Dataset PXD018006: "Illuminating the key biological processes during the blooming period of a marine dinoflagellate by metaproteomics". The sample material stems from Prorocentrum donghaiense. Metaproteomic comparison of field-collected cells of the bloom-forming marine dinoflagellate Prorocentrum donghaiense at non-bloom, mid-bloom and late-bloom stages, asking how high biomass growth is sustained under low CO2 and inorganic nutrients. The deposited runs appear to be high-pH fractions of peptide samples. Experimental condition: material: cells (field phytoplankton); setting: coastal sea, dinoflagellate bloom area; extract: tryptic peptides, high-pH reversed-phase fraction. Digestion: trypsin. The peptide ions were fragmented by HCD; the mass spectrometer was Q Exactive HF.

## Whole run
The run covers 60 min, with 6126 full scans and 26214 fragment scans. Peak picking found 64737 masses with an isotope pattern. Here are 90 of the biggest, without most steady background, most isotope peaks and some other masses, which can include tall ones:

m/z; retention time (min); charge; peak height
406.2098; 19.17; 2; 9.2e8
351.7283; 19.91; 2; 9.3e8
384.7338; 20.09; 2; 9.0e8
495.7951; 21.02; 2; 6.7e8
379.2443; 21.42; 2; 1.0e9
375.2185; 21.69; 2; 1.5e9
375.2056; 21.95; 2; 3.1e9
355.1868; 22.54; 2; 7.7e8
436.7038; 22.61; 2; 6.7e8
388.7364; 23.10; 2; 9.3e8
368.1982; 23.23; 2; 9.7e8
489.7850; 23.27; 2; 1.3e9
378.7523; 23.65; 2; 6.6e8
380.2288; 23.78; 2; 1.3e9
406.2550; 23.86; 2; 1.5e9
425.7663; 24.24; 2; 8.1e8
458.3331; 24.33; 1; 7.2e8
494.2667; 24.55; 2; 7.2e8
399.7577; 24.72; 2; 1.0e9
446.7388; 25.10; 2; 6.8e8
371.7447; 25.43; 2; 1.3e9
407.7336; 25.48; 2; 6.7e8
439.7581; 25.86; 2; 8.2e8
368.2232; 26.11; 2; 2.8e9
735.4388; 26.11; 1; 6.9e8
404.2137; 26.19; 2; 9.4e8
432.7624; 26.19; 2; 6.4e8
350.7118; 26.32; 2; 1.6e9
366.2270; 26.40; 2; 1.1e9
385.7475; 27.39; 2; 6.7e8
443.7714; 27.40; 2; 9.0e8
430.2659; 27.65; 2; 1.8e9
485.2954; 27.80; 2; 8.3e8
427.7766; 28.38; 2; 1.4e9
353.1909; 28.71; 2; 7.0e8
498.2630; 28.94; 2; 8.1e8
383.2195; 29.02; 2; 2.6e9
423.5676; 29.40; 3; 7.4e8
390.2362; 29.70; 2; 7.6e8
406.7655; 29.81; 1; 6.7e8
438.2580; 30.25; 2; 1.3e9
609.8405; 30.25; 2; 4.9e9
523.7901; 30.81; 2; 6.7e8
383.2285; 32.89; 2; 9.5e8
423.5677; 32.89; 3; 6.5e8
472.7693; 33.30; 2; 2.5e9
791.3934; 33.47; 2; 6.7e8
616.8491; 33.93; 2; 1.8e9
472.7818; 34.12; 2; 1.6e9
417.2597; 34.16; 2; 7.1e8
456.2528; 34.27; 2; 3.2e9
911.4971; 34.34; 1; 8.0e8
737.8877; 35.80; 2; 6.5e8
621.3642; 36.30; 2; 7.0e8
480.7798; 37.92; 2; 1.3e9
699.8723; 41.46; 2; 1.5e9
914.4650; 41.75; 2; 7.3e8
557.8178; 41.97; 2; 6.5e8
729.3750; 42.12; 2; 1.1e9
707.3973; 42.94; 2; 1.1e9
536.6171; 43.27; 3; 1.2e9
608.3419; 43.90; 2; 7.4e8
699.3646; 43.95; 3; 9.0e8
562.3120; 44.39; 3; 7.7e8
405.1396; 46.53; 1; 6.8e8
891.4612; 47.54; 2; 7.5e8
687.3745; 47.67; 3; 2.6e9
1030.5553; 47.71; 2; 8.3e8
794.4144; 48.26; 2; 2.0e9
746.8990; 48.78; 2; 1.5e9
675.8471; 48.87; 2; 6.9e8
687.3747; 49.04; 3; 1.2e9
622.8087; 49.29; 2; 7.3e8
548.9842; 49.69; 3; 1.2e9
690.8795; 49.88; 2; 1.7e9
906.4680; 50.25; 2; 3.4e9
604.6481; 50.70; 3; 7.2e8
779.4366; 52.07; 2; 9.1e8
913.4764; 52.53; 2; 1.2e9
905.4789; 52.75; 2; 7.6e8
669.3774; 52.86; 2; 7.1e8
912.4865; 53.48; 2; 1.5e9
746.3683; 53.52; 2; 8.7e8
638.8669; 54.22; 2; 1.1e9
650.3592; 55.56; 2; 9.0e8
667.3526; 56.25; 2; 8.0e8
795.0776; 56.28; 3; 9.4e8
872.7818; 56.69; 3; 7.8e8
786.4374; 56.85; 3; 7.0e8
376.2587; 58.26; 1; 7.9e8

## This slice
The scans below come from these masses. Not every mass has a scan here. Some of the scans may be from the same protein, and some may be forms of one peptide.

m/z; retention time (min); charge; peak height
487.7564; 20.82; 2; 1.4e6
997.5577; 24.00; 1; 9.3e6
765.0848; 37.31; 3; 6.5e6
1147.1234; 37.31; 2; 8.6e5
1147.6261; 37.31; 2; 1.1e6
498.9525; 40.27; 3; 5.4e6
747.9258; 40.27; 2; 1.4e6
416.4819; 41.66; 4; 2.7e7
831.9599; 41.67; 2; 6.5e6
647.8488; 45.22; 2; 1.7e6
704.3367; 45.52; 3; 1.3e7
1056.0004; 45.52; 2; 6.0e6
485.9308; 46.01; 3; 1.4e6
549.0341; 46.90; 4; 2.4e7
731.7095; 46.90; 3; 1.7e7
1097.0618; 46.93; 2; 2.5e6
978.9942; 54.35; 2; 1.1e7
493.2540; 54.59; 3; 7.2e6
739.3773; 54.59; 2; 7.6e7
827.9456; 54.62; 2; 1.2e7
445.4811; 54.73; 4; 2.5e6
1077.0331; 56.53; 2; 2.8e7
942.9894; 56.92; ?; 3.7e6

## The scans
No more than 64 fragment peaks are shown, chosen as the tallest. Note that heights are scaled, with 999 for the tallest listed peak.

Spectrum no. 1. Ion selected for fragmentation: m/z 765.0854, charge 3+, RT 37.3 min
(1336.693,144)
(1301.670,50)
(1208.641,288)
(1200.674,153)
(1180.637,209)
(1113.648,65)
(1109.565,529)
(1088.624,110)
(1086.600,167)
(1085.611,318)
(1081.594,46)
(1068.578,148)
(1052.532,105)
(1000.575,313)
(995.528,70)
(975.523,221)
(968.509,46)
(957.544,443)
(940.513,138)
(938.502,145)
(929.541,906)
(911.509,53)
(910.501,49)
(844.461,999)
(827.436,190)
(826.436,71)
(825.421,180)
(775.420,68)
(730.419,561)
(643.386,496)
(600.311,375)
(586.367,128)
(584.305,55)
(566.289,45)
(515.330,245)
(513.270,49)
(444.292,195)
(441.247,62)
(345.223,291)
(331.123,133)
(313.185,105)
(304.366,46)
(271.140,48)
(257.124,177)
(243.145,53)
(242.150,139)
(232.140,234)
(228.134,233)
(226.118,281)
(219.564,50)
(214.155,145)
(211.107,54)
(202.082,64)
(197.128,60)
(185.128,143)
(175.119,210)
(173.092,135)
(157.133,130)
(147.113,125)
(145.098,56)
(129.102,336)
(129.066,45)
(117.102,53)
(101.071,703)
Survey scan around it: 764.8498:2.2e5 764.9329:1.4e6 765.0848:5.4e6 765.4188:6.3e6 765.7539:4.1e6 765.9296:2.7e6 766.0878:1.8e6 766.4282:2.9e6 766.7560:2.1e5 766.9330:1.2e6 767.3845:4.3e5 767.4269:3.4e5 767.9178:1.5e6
Hits:
#1 SDQLRPQLGGGVQLNSGAAVLGR | 99%
Source protein: Ketosynthase family 3 (KS3) domain-containing protein (PCOR1329_LOCUS40933, A0ABN9TPW7, Prorocentrum cordatum)
Peaks accounted for: 101.071 is Q immonium, 129.066 is GA internal, 175.119 is y1, 202.082 is NS internal, 214.155 is QL-28 internal, 226.118 is PQ internal, 228.134 is VQ internal, 232.140 is y2, 242.150 is QL internal, 271.140 is GGGV internal, 331.123 is b3, 345.223 is y3, 444.292 is y4, 515.330 is y5, 586.367 is y6, 600.311 is b5, 643.386 is y7, 730.419 is y8, 825.421 is b7, 827.436 is y9-17, 844.461 is y9, 938.502 is b8, 940.513 is y10-17, 957.544 is y10, 995.528 is b9, 1052.532 is b10, 1068.578 is y11-17, 1085.611 is y11, 1109.565 is b11, 1180.637 is a12, 1208.641 is b12, 1336.693 is b13

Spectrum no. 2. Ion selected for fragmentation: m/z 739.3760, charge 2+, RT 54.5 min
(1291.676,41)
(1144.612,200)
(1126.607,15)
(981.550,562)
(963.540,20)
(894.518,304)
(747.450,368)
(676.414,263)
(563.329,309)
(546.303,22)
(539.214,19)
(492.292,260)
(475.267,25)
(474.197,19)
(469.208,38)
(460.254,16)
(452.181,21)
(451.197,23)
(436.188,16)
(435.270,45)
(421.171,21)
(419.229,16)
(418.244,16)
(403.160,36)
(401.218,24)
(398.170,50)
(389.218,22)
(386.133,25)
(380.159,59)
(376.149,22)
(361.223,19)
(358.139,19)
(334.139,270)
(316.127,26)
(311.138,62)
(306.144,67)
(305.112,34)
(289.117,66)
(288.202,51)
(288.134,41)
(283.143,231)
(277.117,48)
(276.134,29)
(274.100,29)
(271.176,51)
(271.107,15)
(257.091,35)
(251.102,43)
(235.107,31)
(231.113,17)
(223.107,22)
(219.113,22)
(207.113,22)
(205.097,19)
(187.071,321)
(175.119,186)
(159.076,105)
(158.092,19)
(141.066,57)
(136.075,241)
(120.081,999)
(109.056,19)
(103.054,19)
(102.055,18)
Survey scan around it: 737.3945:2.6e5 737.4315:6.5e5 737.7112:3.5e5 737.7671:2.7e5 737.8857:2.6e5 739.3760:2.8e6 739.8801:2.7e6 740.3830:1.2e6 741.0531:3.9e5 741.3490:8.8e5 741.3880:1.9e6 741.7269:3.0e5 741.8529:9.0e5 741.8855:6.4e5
Hits:
#1 GEFYSFALAGFIR | 99%
Source protein: 40S ribosomal protein S21 (PCOR1329_LOCUS7195, A0ABN9Q2L2, Prorocentrum cordatum)
Peaks accounted for: 102.055 is E immonium, 120.081 is F immonium, 136.075 is Y immonium, 158.092 is y1-17, 159.076 is a2, 175.119 is y1, 187.071 is b2, 205.097 is GF internal, 207.113 is SF-28 internal, 219.113 is FA internal, 223.107 is YS-28 internal, 235.107 is SF internal, 251.102 is YS internal, 271.176 is y2-17, 276.134 is AGF internal, 277.117 is EF internal, 283.143 is FY-28 internal, 288.202 is y2, 306.144 is a3, 311.138 is FY internal, 316.127 is b3-18, 334.139 is b3, 380.159 is FYS-18 internal, 389.218 is LAGF internal, 398.170 is FYS internal, 418.244 is y3-17, 419.229 is SFAL internal, 435.270 is y3, 469.208 is YSFA internal, 475.267 is y4-17, 492.292 is y4, 546.303 is y5-17, 563.329 is y5, 676.414 is y6, 747.450 is y7, 894.518 is y8, 963.540 is y9-18, 981.550 is y9, 1126.607 is y10-18, 1144.612 is y10, 1291.676 is y11

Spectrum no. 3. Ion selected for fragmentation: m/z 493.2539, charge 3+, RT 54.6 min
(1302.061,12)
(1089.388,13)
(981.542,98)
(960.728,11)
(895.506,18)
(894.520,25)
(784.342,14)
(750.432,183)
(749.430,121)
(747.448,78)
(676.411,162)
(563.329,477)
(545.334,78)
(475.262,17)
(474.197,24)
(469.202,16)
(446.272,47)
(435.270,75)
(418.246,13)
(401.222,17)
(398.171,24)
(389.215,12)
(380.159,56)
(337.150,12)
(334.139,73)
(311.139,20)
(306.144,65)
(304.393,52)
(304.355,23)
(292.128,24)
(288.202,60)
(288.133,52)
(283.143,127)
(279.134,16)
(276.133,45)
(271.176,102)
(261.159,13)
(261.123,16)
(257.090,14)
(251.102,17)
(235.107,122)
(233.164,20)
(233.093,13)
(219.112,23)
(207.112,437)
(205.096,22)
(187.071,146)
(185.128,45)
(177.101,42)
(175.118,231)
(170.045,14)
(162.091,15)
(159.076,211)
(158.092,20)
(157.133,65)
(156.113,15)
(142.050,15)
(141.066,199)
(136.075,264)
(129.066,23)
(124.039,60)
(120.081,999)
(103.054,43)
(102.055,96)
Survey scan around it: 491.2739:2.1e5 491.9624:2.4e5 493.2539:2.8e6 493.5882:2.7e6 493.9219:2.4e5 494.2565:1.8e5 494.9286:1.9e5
The same neutral mass as scan 2, at another charge and at about the same time. Recurring here: that scan's y1, y2, y3, y5, y6, y7, y8 and y9.
Hits:
#1 GEFYSFALAGFIR | 99%
Source protein: 40S ribosomal protein S21 (PCOR1329_LOCUS7195, A0ABN9Q2L2, Prorocentrum cordatum)
Peaks accounted for: 102.055 is E immonium, 120.081 is F immonium, 129.066 is AG internal, 136.075 is Y immonium, 157.133 is AL-28 internal, 158.092 is y1-17, 159.076 is a2, 175.118 is y1, 177.101 is GF-28 internal, 185.128 is AL internal, 187.071 is b2, 205.096 is GF internal, 207.112 is SF-28 internal, 219.112 is FA internal, 233.093 is YS-18 internal, 233.164 is FI-28 internal, 235.107 is SF internal, 251.102 is YS internal, 261.159 is FI internal, 271.176 is y2-17, 276.133 is AGF internal, 283.143 is FY-28 internal, 288.202 is y2, 306.144 is a3, 311.139 is FY internal, 334.139 is b3, 380.159 is FYS-18 internal, 389.215 is LAGF internal, 398.171 is FYS internal, 418.246 is y3-17, 435.270 is y3, 475.262 is y4-17, 563.329 is y5, 676.411 is y6, 747.448 is y7, 894.520 is y8, 981.542 is y9

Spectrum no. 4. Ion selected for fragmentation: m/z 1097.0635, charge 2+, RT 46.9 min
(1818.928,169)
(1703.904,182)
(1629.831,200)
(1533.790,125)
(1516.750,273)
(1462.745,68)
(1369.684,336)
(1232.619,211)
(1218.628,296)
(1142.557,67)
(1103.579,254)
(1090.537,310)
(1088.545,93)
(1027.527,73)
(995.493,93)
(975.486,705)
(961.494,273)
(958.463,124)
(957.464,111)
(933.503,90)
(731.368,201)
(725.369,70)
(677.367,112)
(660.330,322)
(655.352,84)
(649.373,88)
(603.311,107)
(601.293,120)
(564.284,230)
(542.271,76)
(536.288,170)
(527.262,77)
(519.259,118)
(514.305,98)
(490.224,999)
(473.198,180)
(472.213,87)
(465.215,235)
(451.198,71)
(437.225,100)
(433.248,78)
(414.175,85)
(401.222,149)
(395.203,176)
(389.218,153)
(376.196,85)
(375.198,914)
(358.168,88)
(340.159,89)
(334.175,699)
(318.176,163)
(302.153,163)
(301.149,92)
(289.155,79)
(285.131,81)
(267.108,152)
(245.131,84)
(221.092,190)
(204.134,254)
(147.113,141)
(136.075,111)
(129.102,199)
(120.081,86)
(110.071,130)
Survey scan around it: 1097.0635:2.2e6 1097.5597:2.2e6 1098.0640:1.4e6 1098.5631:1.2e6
Hits:
#1 YGLMVLFHEKPFAGIN(+0.98)GNGK | 99%
Source protein: a variant or close relative of GS catalytic domain-containing protein (PCOR1329_LOCUS14137, A0ABN9QTQ1, Prorocentrum cordatum)
Peaks accounted for: 110.071 is H immonium, 120.081 is F immonium, 129.102 is y1-18, 136.075 is Y immonium, 147.113 is y1, 204.134 is y2, 221.092 is b2, 245.131 is LM internal, 267.108 is HE internal, 285.131 is FH internal, 301.149 is y3-17, 302.153 is GLM internal, 318.176 is y3, 334.175 is b3, 358.168 is y4-17, 375.198 is y4, 389.218 is FAGI internal, 395.203 is HEK internal, 401.222 is GLMV internal, 414.175 is FHE internal, 465.215 is b4, 473.198 is y5-17, 490.224 is y5, 527.262 is LFHE internal, 536.288 is a5, 542.271 is FHEK internal, 564.284 is b5, 601.293 is PFAGIN(+0.98) internal, 603.311 is y6, 649.373 is a6, 660.330 is y7, 677.367 is b6, 731.368 is y8, 933.503 is a8, 958.463 is y10-17, 961.494 is b8, 975.486 is y10, 995.493 is b18^2+, 1088.545 is precursor-17^2+, 1090.537 is b9, 1103.579 is y11, 1218.628 is b10, 1232.619 is y12, 1369.684 is y13, 1462.745 is b12, 1516.750 is y14, 1533.790 is b13, 1629.831 is y15, 1703.904 is b15, 1818.928 is b16

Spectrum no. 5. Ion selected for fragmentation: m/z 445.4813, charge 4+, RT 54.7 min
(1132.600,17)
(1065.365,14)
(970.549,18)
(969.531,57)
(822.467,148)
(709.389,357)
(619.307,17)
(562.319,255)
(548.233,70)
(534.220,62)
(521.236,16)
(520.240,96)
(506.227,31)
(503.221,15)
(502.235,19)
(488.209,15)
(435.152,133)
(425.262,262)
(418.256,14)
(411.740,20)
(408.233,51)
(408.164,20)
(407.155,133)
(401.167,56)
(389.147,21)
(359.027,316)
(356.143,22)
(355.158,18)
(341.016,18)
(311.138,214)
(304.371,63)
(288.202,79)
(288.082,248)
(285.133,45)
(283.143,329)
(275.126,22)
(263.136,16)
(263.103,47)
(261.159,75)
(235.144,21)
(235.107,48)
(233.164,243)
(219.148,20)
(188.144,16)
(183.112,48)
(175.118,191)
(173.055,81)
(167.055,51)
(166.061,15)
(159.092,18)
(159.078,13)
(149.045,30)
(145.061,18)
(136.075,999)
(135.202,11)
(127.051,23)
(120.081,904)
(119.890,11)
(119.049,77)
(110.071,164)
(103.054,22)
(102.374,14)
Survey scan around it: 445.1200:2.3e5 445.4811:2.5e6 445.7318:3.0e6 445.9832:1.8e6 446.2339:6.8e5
Hits:
#1 IN(+0.98)GDFVYFIFHHLR | 90%
Source protein: XPG N-terminal domain-containing protein (PCOR1329_LOCUS36046, A0ABN9T6G6, Prorocentrum cordatum)
Peaks accounted for: 110.071 is H immonium, 120.081 is F immonium, 136.075 is Y immonium, 145.061 is N(+0.98)G-28 internal, 173.055 is N(+0.98)G internal, 175.118 is y1, 233.164 is FI-28 internal, 235.107 is DF-28 internal, 235.144 is VY-28 internal, 261.159 is FI internal, 263.103 is DF internal, 263.136 is VY internal, 275.126 is HH internal, 283.143 is YF-28 internal, 285.133 is FH internal, 288.082 is N(+0.98)GD internal, 288.202 is y2, 311.138 is YF internal, 401.167 is b4, 408.233 is y3-17, 411.740 is y6^2+, 425.262 is y3, 435.152 is N(+0.98)GDF internal, 520.240 is a5, 548.233 is b5, 562.319 is y4, 709.389 is y5, 822.467 is y6, 969.531 is y7, 1132.600 is y8

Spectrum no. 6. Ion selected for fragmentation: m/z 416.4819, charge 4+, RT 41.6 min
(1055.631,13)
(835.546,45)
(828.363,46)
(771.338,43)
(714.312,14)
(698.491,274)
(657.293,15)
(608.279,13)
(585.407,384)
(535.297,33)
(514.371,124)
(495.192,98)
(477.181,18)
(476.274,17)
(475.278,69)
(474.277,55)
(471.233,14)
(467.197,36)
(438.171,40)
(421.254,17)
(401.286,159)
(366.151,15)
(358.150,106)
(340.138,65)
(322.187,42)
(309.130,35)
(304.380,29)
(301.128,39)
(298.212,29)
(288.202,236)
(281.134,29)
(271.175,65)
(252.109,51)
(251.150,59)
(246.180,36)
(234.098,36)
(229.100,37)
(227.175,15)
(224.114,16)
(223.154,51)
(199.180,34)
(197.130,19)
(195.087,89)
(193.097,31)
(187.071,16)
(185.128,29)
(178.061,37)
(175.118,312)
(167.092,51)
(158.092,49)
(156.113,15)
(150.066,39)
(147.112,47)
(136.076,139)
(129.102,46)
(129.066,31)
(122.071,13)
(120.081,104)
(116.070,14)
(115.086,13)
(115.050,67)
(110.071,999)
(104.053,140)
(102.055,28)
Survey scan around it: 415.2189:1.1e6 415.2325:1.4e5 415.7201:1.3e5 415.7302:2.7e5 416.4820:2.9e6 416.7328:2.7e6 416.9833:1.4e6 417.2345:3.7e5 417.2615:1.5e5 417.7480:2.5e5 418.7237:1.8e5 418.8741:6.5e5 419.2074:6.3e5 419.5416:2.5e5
Hits:
#1 GGGHGEIGYHLALLLR | 98%
Source protein: NAD(P)-binding domain-containing protein (PCOR1329_LOCUS36909, A0ABN9T9J2, Prorocentrum cordatum)
Peaks accounted for: 102.055 is E immonium, 110.071 is H immonium, 115.050 is b2, 136.076 is Y immonium, 158.092 is y1-17, 167.092 is GH-28 internal, 175.118 is y1, 185.128 is LA internal, 187.071 is GE internal, 195.087 is GH internal, 199.180 is LL-28 internal, 223.154 is HL-28 internal, 227.175 is LL internal, 251.150 is HL internal, 252.109 is GGH internal, 271.175 is y2-17, 281.134 is a4, 288.202 is y2, 298.212 is LAL internal, 301.128 is YH internal, 309.130 is b4, 322.187 is HLA internal, 358.150 is GYH internal, 366.151 is b5, 401.286 is y3, 467.197 is a6, 471.233 is IGYH internal, 477.181 is b6-18, 495.192 is b6, 514.371 is y4, 585.407 is y5, 608.279 is b7, 698.491 is y6, 828.363 is b9, 835.546 is y7, 1055.631 is y9

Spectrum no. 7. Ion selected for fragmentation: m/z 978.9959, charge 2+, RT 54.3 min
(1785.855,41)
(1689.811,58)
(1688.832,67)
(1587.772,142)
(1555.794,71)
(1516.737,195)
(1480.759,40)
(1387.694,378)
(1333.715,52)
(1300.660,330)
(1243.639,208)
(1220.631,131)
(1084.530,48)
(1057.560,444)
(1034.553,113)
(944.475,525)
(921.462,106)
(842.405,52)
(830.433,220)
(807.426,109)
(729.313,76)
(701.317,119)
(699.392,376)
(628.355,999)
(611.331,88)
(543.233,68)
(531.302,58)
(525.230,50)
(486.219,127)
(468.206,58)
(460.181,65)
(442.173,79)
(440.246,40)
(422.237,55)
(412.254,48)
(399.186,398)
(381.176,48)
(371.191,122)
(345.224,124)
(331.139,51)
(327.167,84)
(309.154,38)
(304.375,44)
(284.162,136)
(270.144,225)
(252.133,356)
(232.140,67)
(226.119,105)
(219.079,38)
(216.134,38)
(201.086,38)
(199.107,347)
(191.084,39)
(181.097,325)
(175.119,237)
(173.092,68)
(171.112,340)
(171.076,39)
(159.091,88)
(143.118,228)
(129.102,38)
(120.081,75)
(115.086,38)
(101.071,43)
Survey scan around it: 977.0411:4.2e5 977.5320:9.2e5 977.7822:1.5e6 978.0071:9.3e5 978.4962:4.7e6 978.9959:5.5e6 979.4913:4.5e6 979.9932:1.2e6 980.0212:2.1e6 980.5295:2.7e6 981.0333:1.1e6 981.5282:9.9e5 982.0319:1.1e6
Hits:
#1 GIPTAESGWLNMAPWGLR picked at isotope +1 | 99%
Source protein: Beta-glucosidase (PCOR1329_LOCUS36981, A0ABN9TAC3, Prorocentrum cordatum)
Peaks accounted for: 143.118 is a2, 159.091 is W immonium, 171.112 is b2, 173.092 is TA internal, 175.119 is y1, 181.097 is PT-18 internal, 199.107 is PT internal, 201.086 is AE internal, 252.133 is PTA-18 internal, 270.144 is PTA internal, 331.139 is SGW internal, 345.224 is y3, 399.186 is PTAE internal, 412.254 is a5, 422.237 is b5-18, 440.246 is b5, 460.181 is ESGW internal, 486.219 is MAPW internal, 531.302 is y4, 611.331 is y5-17, 628.355 is y5, 699.392 is y6, 830.433 is y7, 944.475 is y8, 1057.560 is y9, 1243.639 is y10, 1300.660 is y11, 1387.694 is y12, 1516.737 is y13, 1587.772 is y14, 1688.832 is y15

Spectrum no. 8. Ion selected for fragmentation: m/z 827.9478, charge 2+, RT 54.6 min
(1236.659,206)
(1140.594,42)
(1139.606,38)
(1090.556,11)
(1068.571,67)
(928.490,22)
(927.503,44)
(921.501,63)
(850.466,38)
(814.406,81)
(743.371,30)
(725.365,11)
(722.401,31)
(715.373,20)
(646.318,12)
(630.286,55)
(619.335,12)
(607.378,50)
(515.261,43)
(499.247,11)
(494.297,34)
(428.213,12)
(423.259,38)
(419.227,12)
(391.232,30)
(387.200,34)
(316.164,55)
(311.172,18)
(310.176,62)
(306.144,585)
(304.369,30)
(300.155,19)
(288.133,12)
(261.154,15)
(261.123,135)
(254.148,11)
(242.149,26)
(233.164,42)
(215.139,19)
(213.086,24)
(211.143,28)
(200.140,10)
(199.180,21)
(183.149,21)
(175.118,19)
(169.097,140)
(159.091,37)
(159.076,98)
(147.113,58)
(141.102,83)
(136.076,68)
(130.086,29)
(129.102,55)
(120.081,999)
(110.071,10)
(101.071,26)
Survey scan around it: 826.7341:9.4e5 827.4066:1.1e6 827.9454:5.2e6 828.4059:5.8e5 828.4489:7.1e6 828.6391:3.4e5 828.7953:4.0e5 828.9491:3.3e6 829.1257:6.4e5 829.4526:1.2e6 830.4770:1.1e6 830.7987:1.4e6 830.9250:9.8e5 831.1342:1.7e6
Hits:
#1 TGFIPAFAQDLALYK | 99%
Source protein: GS catalytic domain-containing protein (PCOR1329_LOCUS14137, A0ABN9QTQ1, Prorocentrum cordatum)
Peaks accounted for: 101.071 is Q immonium, 120.081 is F immonium, 129.102 is y1-18, 130.086 is y1-17, 136.076 is Y immonium, 141.102 is PA-28 internal, 147.113 is y1, 159.076 is b2, 169.097 is PA internal, 183.149 is IP-28 internal, 211.143 is IP internal, 288.133 is b3-18, 300.155 is DLA internal, 306.144 is b3, 310.176 is y2, 316.164 is PAF internal, 387.200 is PAFA internal, 391.232 is a4, 419.227 is b4, 423.259 is y3, 428.213 is AQDL internal, 494.297 is y4, 515.261 is PAFAQ internal, 607.378 is y5, 630.286 is PAFAQD internal, 722.401 is y6, 850.466 is y7, 921.501 is y8, 1068.571 is y9, 1139.606 is y10, 1236.659 is y11

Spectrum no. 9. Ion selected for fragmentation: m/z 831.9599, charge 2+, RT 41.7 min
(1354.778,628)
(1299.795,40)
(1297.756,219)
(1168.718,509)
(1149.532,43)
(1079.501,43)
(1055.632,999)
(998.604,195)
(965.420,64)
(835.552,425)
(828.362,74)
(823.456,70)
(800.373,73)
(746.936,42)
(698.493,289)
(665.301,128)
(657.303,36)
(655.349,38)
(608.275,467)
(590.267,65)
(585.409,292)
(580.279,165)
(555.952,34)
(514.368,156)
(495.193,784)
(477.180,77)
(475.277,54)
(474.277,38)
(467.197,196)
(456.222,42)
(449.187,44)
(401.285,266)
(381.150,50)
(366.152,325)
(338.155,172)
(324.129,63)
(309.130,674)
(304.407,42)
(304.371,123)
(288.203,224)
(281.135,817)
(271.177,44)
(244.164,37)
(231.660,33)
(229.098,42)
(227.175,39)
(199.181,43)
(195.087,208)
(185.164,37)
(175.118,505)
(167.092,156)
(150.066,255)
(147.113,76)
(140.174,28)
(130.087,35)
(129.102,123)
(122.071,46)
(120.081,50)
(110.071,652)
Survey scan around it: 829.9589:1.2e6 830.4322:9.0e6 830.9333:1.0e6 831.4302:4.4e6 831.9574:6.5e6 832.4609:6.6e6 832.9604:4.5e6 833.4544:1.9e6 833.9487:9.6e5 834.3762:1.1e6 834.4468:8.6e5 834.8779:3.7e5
Same neutral mass as scan 6, at another charge and at about the same time. Shared peaks include that scan's y1, y2, y3, y4, y5, y6, y7 and y9.
Hits:
#1 GGGHGEIGYHLALLLR | 99%
Source protein: NAD(P)-binding domain-containing protein (PCOR1329_LOCUS36909, A0ABN9T9J2, Prorocentrum cordatum)
Peaks accounted for: 110.071 is H immonium, 167.092 is GH-28 internal, 175.118 is y1, 195.087 is GH internal, 199.181 is LL-28 internal, 227.175 is LL internal, 271.177 is y2-17, 281.135 is a4, 288.203 is y2, 309.130 is b4, 324.129 is HGE internal, 338.155 is a5, 366.152 is b5, 381.150 is GHGE internal, 401.285 is y3, 467.197 is a6, 477.180 is b6-18, 495.193 is b6, 514.368 is y4, 580.279 is a7, 585.409 is y5, 590.267 is b7-18, 608.275 is b7, 665.301 is b8, 698.493 is y6, 823.456 is precursor-17^2+, 828.362 is b9, 835.552 is y7, 965.420 is b10, 998.604 is y8, 1055.632 is y9, 1149.532 is b12, 1168.718 is y10, 1297.756 is y11, 1354.778 is y12

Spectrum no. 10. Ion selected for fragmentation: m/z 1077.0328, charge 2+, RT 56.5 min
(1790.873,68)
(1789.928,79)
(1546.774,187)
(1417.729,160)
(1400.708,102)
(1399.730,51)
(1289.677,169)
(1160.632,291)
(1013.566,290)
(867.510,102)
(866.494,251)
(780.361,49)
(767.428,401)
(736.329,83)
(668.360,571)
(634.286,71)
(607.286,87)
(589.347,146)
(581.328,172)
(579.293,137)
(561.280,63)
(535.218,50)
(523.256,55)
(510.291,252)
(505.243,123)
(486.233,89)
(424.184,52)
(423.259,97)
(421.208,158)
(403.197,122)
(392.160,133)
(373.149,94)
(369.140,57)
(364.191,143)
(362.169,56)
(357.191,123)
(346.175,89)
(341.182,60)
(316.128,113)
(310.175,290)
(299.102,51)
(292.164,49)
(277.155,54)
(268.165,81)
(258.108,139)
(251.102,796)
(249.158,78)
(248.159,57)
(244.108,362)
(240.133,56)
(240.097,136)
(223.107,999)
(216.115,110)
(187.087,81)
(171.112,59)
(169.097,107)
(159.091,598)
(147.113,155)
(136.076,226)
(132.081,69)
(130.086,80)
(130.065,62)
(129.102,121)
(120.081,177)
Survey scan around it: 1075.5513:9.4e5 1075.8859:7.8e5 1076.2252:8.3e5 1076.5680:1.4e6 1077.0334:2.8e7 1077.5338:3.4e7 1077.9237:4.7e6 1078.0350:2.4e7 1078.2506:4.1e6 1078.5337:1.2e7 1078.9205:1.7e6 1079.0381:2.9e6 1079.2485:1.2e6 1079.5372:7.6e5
Hits:
#1 SYLGWEQEFFVVSASLYK | 99%
Source protein: GS catalytic domain-containing protein (PCOR1329_LOCUS14137, A0ABN9QTQ1, Prorocentrum cordatum)
Peaks accounted for: 120.081 is F immonium, 129.102 is y1-18, 130.086 is y1-17, 136.076 is Y immonium, 147.113 is y1, 159.091 is W immonium, 171.112 is LG internal, 216.115 is GW-28 internal, 223.107 is a2, 240.097 is EQ-18 internal, 244.108 is GW internal, 249.158 is YL-28 internal, 251.102 is b2, 258.108 is EQ internal, 277.155 is YL internal, 292.164 is y2-18, 310.175 is y2, 316.128 is WE internal, 346.175 is b3-18, 357.191 is LGW internal, 373.149 is GWE internal, 403.197 is b4-18, 421.208 is b4, 423.259 is y3, 424.184 is EFF internal, 486.233 is LGWE internal, 510.291 is y4, 523.256 is EFFV internal, 579.293 is a5, 581.328 is y5, 607.286 is b5, 668.360 is y6, 736.329 is b6, 767.428 is y7, 866.494 is y8, 1013.566 is y9, 1160.632 is y10, 1289.677 is y11, 1399.730 is y12-18, 1400.708 is y12-17, 1417.729 is y12, 1546.774 is y13

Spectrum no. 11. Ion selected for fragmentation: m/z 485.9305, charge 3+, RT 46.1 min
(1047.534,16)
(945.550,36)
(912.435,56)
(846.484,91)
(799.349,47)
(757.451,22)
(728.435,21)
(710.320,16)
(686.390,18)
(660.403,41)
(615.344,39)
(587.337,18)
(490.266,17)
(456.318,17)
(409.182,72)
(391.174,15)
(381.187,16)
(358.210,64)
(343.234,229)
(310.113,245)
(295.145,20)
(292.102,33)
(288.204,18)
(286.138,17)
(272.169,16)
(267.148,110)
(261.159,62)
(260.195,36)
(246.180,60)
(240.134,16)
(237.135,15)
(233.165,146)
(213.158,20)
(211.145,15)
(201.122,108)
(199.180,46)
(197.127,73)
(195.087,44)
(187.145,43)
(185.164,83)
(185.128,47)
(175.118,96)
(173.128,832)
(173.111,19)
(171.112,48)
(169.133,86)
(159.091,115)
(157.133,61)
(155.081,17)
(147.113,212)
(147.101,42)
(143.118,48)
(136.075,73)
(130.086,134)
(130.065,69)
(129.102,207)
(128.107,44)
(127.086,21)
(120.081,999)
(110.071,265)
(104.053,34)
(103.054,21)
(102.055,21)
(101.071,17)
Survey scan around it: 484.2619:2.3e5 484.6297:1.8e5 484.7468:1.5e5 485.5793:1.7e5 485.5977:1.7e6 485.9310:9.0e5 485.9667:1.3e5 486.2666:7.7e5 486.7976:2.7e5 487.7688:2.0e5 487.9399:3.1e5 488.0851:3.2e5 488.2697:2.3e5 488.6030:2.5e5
Hits:
#1 SLDGHVWGFLPVK picked at isotope +1 | 99%
Source protein: Mitochondrial inner membrane protease subunit (PCOR1329_LOCUS5982, A0ABN9PX65, Prorocentrum cordatum)
Peaks accounted for: 110.071 is H immonium, 120.081 is F immonium, 129.102 is y1-18, 130.086 is y1-17, 147.113 is y1, 159.091 is W immonium, 169.133 is PV-28 internal, 173.128 is a2, 195.087 is GH internal, 197.127 is PV internal, 201.122 is b2, 211.145 is LP internal, 233.165 is FL-28 internal, 237.135 is HV internal, 246.180 is y2, 261.159 is FL internal, 286.138 is LDG internal, 310.113 is DGH internal, 343.234 is y3, 358.210 is FLP internal, 391.174 is WGF internal, 409.182 is DGHV internal, 456.318 is y4, 660.403 is y6, 846.484 is y7, 945.550 is y8

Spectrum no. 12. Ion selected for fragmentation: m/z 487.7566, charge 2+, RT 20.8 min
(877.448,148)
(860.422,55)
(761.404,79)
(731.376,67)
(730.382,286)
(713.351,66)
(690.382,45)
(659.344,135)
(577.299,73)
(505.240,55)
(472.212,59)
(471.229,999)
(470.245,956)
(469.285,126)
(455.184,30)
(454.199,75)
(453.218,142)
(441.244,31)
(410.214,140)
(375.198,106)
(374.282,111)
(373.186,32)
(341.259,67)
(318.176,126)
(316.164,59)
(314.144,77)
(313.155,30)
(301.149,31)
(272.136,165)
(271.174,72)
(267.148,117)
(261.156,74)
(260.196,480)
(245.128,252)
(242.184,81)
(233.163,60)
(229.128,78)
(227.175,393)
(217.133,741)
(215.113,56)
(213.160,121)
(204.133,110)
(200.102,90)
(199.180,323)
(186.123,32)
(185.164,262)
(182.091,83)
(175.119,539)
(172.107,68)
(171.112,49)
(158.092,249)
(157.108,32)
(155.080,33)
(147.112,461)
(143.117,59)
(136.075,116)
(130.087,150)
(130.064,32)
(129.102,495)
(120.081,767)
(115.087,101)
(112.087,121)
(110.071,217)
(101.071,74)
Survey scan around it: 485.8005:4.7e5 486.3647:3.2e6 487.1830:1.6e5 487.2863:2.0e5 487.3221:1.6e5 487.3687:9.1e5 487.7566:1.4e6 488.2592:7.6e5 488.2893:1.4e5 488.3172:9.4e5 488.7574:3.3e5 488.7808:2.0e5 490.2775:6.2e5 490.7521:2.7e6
Relative to scan 4, this peptide measures about 1218.61 Da lighter. Shared peaks include that scan's y1, y2, y3 and y4.
Hits:
#1 PFAGINGNGK | 99%
Source protein: GS catalytic domain-containing protein (PCOR1329_LOCUS14137, A0ABN9QTQ1, Prorocentrum cordatum)
Peaks accounted for: 120.081 is F immonium, 129.102 is y1-18, 130.087 is y1-17, 147.112 is y1, 186.123 is y2-18, 204.133 is y2, 217.133 is a2, 245.128 is b2, 301.149 is y3-17, 316.164 is b3, 318.176 is y3, 373.186 is b4, 375.198 is y4, 472.212 is y5-17, 659.344 is y7, 713.351 is y8-17, 730.382 is y8, 860.422 is y9-17, 877.448 is y9

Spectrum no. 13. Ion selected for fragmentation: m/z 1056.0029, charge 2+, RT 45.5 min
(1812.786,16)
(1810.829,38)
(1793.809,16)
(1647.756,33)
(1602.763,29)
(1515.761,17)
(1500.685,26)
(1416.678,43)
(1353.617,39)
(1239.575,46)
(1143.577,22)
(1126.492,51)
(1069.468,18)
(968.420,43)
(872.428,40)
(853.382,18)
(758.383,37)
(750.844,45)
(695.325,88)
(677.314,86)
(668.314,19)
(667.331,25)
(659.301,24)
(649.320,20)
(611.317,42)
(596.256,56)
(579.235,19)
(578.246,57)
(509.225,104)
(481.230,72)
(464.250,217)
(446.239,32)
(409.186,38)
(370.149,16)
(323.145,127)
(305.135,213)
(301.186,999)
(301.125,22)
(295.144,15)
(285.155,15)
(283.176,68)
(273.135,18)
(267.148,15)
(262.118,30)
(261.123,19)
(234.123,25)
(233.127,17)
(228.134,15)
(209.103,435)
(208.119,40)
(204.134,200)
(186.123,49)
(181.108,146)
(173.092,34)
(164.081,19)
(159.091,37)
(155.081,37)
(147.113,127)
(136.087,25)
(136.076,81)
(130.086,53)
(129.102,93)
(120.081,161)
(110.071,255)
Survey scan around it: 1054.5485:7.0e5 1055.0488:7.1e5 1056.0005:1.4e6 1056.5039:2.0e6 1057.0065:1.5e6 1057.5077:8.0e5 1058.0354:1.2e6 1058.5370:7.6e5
Hits:
#1 HANWSVGTDTGINFFYPGK | 99%
Source protein: GS catalytic domain-containing protein (PCOR1329_LOCUS14137, A0ABN9QTQ1, Prorocentrum cordatum)
Peaks accounted for: 110.071 is H immonium, 120.081 is F immonium, 129.102 is y1-18, 130.086 is y1-17, 136.076 is Y immonium, 147.113 is y1, 155.081 is PG internal, 159.091 is W immonium, 181.108 is a2, 186.123 is y2-18, 204.134 is y2, 209.103 is b2, 228.134 is IN internal, 233.127 is YP-28 internal, 234.123 is NF-28 internal, 261.123 is YP internal, 262.118 is NF internal, 267.148 is FF-28 internal, 283.176 is y3-18, 285.155 is GIN internal, 295.144 is FF internal, 301.186 is y3, 305.135 is b3-18, 323.145 is b3, 409.186 is NFF internal, 446.239 is y4-18, 464.250 is y4, 481.230 is a4, 509.225 is b4, 578.246 is b5-18, 579.235 is b5-17, 596.256 is b5, 611.317 is y5, 667.331 is a6, 677.314 is b13^2+, 695.325 is b6, 750.844 is b14^2+, 758.383 is y6, 872.428 is y7, 968.420 is b9, 1069.468 is b10, 1126.492 is b11, 1143.577 is y10, 1239.575 is b12, 1353.617 is b13, 1416.678 is y13, 1500.685 is b14, 1602.763 is y15, 1647.756 is b15, 1810.829 is b16

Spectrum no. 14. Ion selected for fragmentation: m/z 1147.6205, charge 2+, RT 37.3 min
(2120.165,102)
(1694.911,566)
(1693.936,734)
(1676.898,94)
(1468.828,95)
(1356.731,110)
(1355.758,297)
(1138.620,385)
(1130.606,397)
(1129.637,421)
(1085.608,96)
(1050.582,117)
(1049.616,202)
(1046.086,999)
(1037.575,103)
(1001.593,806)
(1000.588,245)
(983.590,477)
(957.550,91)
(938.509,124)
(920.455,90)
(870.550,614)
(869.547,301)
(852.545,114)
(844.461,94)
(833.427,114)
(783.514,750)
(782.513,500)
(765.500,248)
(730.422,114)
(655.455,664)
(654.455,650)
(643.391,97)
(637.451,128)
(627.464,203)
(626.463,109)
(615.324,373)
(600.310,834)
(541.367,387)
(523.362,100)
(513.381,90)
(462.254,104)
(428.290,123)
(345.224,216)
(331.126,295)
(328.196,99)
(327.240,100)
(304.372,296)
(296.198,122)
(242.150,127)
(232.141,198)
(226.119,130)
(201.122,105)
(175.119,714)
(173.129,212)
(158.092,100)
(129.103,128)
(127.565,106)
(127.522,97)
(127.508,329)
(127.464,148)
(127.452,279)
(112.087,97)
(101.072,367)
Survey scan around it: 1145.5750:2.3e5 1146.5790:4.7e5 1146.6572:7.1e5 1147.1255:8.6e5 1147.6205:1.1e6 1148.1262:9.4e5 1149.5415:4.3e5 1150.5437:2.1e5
Hits:
#1 SDQLRPQLGGGVQLNSGAAVLGR picked at isotope +1 | 99%
Source protein: Ketosynthase family 3 (KS3) domain-containing protein (PCOR1329_LOCUS40933, A0ABN9TPW7, Prorocentrum cordatum)
Peaks accounted for: 101.072 is Q immonium, 112.087 is R-17 immonium, 158.092 is y1-17, 175.119 is y1, 232.141 is y2, 242.150 is AAV internal, 328.196 is y3-17, 331.126 is b3, 345.224 is y3, 600.310 is b5, 643.391 is y7, 730.422 is y8, 844.461 is y9, 938.509 is b8, 957.550 is y10, 1037.575 is y21-17^2+, 1046.086 is y21^2+, 1085.608 is y11, 1138.620 is precursor-17^2+, 1355.758 is y15, 1468.828 is y16, 1676.898 is y18-17, 1693.936 is y18

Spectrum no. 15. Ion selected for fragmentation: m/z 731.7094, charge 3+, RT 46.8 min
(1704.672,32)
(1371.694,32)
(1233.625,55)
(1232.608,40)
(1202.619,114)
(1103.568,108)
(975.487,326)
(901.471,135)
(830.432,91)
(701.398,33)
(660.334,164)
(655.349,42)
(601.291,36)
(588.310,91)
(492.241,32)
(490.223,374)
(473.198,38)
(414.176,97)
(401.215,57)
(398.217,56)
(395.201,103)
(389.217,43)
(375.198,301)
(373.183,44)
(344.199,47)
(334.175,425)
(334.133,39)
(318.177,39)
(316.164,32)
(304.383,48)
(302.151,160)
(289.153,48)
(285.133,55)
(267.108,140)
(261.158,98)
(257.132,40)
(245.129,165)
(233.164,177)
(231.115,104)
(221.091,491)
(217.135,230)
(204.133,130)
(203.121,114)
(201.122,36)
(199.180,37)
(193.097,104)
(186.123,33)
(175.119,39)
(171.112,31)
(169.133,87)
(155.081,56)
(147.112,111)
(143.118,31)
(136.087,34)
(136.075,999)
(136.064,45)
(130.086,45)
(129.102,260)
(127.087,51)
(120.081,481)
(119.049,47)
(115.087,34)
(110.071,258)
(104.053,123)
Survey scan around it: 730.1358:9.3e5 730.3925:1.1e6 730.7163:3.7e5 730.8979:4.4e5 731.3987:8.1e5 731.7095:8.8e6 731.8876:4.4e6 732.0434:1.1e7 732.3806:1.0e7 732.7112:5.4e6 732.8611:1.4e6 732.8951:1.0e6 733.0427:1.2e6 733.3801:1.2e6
Same neutral mass as scan 4, at another charge and at about the same time. The peaks in common include that scan's b3, y1, y2, y3, y4, y5, y7 and y10.
Hits:
#1 YGLMVLFHEKPFAGIN(+0.98)GNGK | 95%
Source protein: a variant or close relative of GS catalytic domain-containing protein (PCOR1329_LOCUS14137, A0ABN9QTQ1, Prorocentrum cordatum)
Peaks accounted for: 104.053 is M immonium, 110.071 is H immonium, 120.081 is F immonium, 129.102 is y1-18, 130.086 is y1-17, 136.075 is Y immonium, 143.118 is GL-28 internal, 147.112 is y1, 171.112 is GL internal, 186.123 is y2-18, 193.097 is a2, 203.121 is MV-28 internal, 204.133 is y2, 217.135 is LM-28 internal, 221.091 is b2, 231.115 is MV internal, 233.164 is LF-28 internal, 245.129 is LM internal, 261.158 is LF internal, 267.108 is HE internal, 285.133 is FH internal, 302.151 is GLM internal, 316.164 is b3-18, 318.177 is y3, 334.175 is b3, 344.199 is LMV internal, 373.183 is PFAG internal, 375.198 is y4, 389.217 is FAGI internal, 395.201 is HEK internal, 398.217 is LFH internal, 414.176 is FHE internal, 473.198 is y5-17, 490.223 is y5, 660.334 is y7, 975.487 is y10

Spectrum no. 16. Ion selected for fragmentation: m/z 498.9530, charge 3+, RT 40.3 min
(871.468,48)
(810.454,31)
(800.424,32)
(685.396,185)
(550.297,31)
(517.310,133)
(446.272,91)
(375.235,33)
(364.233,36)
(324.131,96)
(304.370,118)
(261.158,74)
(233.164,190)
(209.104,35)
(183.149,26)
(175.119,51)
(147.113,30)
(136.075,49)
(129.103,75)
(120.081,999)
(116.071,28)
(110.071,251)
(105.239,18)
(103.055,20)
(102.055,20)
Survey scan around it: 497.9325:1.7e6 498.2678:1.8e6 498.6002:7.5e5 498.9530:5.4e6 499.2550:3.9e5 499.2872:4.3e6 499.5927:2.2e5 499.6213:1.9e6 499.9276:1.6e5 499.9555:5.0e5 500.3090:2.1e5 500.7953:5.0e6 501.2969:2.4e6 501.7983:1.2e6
Hits:
#1 FLLIHADPAAASLR | 98%
Source protein: RZ-type domain-containing protein (PCOR1329_LOCUS8277, A0ABN9Q6G1, Prorocentrum cordatum)
Peaks accounted for: 110.071 is H immonium, 120.081 is F immonium, 175.119 is y1, 209.104 is HA internal, 233.164 is a2, 261.158 is b2, 324.131 is HAD internal, 364.233 is LIH internal, 375.235 is y3, 446.272 is y4, 517.310 is y5, 685.396 is y7, 800.424 is y8, 810.454 is b7, 871.468 is y9

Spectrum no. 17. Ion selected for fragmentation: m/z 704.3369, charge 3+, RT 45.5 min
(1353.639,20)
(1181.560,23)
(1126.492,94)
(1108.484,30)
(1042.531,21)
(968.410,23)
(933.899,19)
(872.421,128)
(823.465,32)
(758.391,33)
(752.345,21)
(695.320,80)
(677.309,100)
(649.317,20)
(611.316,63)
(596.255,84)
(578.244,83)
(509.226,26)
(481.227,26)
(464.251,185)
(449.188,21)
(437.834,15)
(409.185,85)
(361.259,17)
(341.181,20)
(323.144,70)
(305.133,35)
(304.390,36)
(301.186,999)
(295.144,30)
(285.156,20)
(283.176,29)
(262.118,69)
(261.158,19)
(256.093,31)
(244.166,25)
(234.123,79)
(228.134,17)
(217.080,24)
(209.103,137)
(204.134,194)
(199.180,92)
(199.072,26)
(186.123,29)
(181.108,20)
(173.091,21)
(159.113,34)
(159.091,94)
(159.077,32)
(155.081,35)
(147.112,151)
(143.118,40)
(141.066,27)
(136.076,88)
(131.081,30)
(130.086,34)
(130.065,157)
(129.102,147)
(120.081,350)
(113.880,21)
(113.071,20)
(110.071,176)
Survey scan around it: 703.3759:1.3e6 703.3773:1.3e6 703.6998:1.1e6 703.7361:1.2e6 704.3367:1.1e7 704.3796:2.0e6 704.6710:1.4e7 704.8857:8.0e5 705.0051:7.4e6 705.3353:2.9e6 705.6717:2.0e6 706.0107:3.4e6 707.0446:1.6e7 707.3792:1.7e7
The same neutral mass as scan 13, in a different charge state and at about the same time. The peaks in common include that scan's b13^2+, y1, y2, y3, y4, y5, y6 and y7.
Hits:
#1 HANWSVGTDTGINFFYPGK | 99%
Source protein: GS catalytic domain-containing protein (PCOR1329_LOCUS14137, A0ABN9QTQ1, Prorocentrum cordatum)
Peaks accounted for: 110.071 is H immonium, 120.081 is F immonium, 129.102 is y1-18, 130.086 is y1-17, 131.081 is GT-28 internal, 136.076 is Y immonium, 141.066 is GT-18 internal, 147.112 is y1, 155.081 is PG internal, 159.077 is GT internal, 159.091 is W immonium, 181.108 is a2, 186.123 is y2-18, 199.072 is TD-18 internal, 204.134 is y2, 209.103 is b2, 217.080 is TD internal, 228.134 is IN internal, 234.123 is NF-28 internal, 262.118 is NF internal, 283.176 is y3-18, 285.156 is GIN internal, 295.144 is FF internal, 301.186 is y3, 305.133 is b3-18, 323.144 is b3, 409.185 is NFF internal, 464.251 is y4, 481.227 is a4, 509.226 is b4, 578.244 is b5-18, 596.255 is b5, 611.316 is y5, 677.309 is b13^2+, 695.320 is b6, 752.345 is b7, 758.391 is y6, 872.421 is y7, 968.410 is b9, 1042.531 is y9, 1108.484 is b11-18, 1126.492 is b11

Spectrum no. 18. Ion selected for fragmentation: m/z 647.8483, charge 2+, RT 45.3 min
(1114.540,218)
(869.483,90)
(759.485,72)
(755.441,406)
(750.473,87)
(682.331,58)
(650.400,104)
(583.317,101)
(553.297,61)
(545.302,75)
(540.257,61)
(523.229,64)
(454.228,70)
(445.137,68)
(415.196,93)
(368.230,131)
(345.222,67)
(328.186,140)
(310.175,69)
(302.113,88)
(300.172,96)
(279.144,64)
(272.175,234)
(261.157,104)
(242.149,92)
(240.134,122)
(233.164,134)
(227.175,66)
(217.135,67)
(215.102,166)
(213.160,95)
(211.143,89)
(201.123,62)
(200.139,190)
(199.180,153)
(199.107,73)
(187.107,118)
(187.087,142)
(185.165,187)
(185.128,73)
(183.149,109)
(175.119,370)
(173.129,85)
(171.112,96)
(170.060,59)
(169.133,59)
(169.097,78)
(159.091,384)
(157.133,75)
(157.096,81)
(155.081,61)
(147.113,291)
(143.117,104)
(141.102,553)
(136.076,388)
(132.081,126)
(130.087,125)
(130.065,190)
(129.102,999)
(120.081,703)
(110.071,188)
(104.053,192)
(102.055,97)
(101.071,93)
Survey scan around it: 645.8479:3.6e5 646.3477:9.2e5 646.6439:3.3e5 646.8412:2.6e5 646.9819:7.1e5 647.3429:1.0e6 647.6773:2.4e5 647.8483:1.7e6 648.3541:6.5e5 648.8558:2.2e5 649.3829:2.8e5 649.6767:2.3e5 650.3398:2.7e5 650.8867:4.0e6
Hits:
#1 (-17.03)-QKWNPLAEIGR | 80%
Source protein: Uncharacterized protein (PCOR1329_LOCUS64203, A0ABN9W9F0, Prorocentrum cordatum), if the peptide is right
Peaks accounted for: 101.071 is Q immonium, 102.055 is E immonium, 159.091 is W immonium, 175.119 is y1, 240.134 is b2, 345.222 is y3, 523.229 is b4-17, 540.257 is b4, 545.302 is y5, 755.441 is y7, 869.483 is y8

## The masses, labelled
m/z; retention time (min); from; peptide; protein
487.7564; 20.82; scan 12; PFAGINGNGK; GS catalytic domain-containing protein (A0ABN9QTQ1)
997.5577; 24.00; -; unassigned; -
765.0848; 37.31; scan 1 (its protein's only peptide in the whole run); SDQLRPQLGGGVQLNSGAAVLGR; Ketosynthase family 3 (KS3) domain-containing protein (A0ABN9TPW7) (rests on one peptide)
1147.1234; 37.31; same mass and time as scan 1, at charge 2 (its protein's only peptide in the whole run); SDQLRPQLGGGVQLNSGAAVLGR; Ketosynthase family 3 (KS3) domain-containing protein (A0ABN9TPW7) (rests on one peptide)
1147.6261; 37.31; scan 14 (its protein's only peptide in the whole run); SDQLRPQLGGGVQLNSGAAVLGR picked at isotope +1; Ketosynthase family 3 (KS3) domain-containing protein (A0ABN9TPW7) (rests on one peptide)
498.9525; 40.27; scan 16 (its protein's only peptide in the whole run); FLLIHADPAAASLR; RZ-type domain-containing protein (A0ABN9Q6G1) (rests on one peptide)
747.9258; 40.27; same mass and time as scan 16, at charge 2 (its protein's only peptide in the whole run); FLLIHADPAAASLR; RZ-type domain-containing protein (A0ABN9Q6G1) (rests on one peptide)
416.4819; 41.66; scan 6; GGGHGEIGYHLALLLR; NAD(P)-binding domain-containing protein (A0ABN9T9J2)
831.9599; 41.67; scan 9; GGGHGEIGYHLALLLR; NAD(P)-binding domain-containing protein (A0ABN9T9J2)
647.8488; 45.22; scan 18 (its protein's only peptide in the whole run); (-17.03)-QKWNPLAEIGR (uncertain); Uncharacterized protein (A0ABN9W9F0), if the peptide is right (rests on one peptide)
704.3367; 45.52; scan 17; HANWSVGTDTGINFFYPGK; GS catalytic domain-containing protein (A0ABN9QTQ1)
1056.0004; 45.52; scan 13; HANWSVGTDTGINFFYPGK; GS catalytic domain-containing protein (A0ABN9QTQ1)
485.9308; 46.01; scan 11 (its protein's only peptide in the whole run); SLDGHVWGFLPVK picked at isotope +1; Mitochondrial inner membrane protease subunit (A0ABN9PX65) (rests on one peptide)
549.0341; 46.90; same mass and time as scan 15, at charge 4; YGLMVLFHEKPFAGIN(+0.98)GNGK; a variant or close relative of GS catalytic domain-containing protein (A0ABN9QTQ1)
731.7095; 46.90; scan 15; YGLMVLFHEKPFAGIN(+0.98)GNGK; a variant or close relative of GS catalytic domain-containing protein (A0ABN9QTQ1)
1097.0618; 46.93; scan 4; YGLMVLFHEKPFAGIN(+0.98)GNGK; a variant or close relative of GS catalytic domain-containing protein (A0ABN9QTQ1)
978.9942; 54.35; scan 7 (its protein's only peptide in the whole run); GIPTAESGWLNMAPWGLR picked at isotope +1; Beta-glucosidase (A0ABN9TAC3) (rests on one peptide)
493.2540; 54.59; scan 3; GEFYSFALAGFIR; 40S ribosomal protein S21 (A0ABN9Q2L2)
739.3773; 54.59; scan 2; GEFYSFALAGFIR; 40S ribosomal protein S21 (A0ABN9Q2L2)
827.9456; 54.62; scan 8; TGFIPAFAQDLALYK; GS catalytic domain-containing protein (A0ABN9QTQ1)
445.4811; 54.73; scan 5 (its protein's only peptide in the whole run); IN(+0.98)GDFVYFIFHHLR; XPG N-terminal domain-containing protein (A0ABN9T6G6) (rests on one peptide)
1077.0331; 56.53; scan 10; SYLGWEQEFFVVSASLYK; GS catalytic domain-containing protein (A0ABN9QTQ1)
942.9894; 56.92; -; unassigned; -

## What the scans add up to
- Scans 4, 8, 10, 12, 13, 15 and 17: 5 peptides of GS catalytic domain-containing protein (PCOR1329_LOCUS14137, A0ABN9QTQ1, Prorocentrum cordatum) or of its close relatives.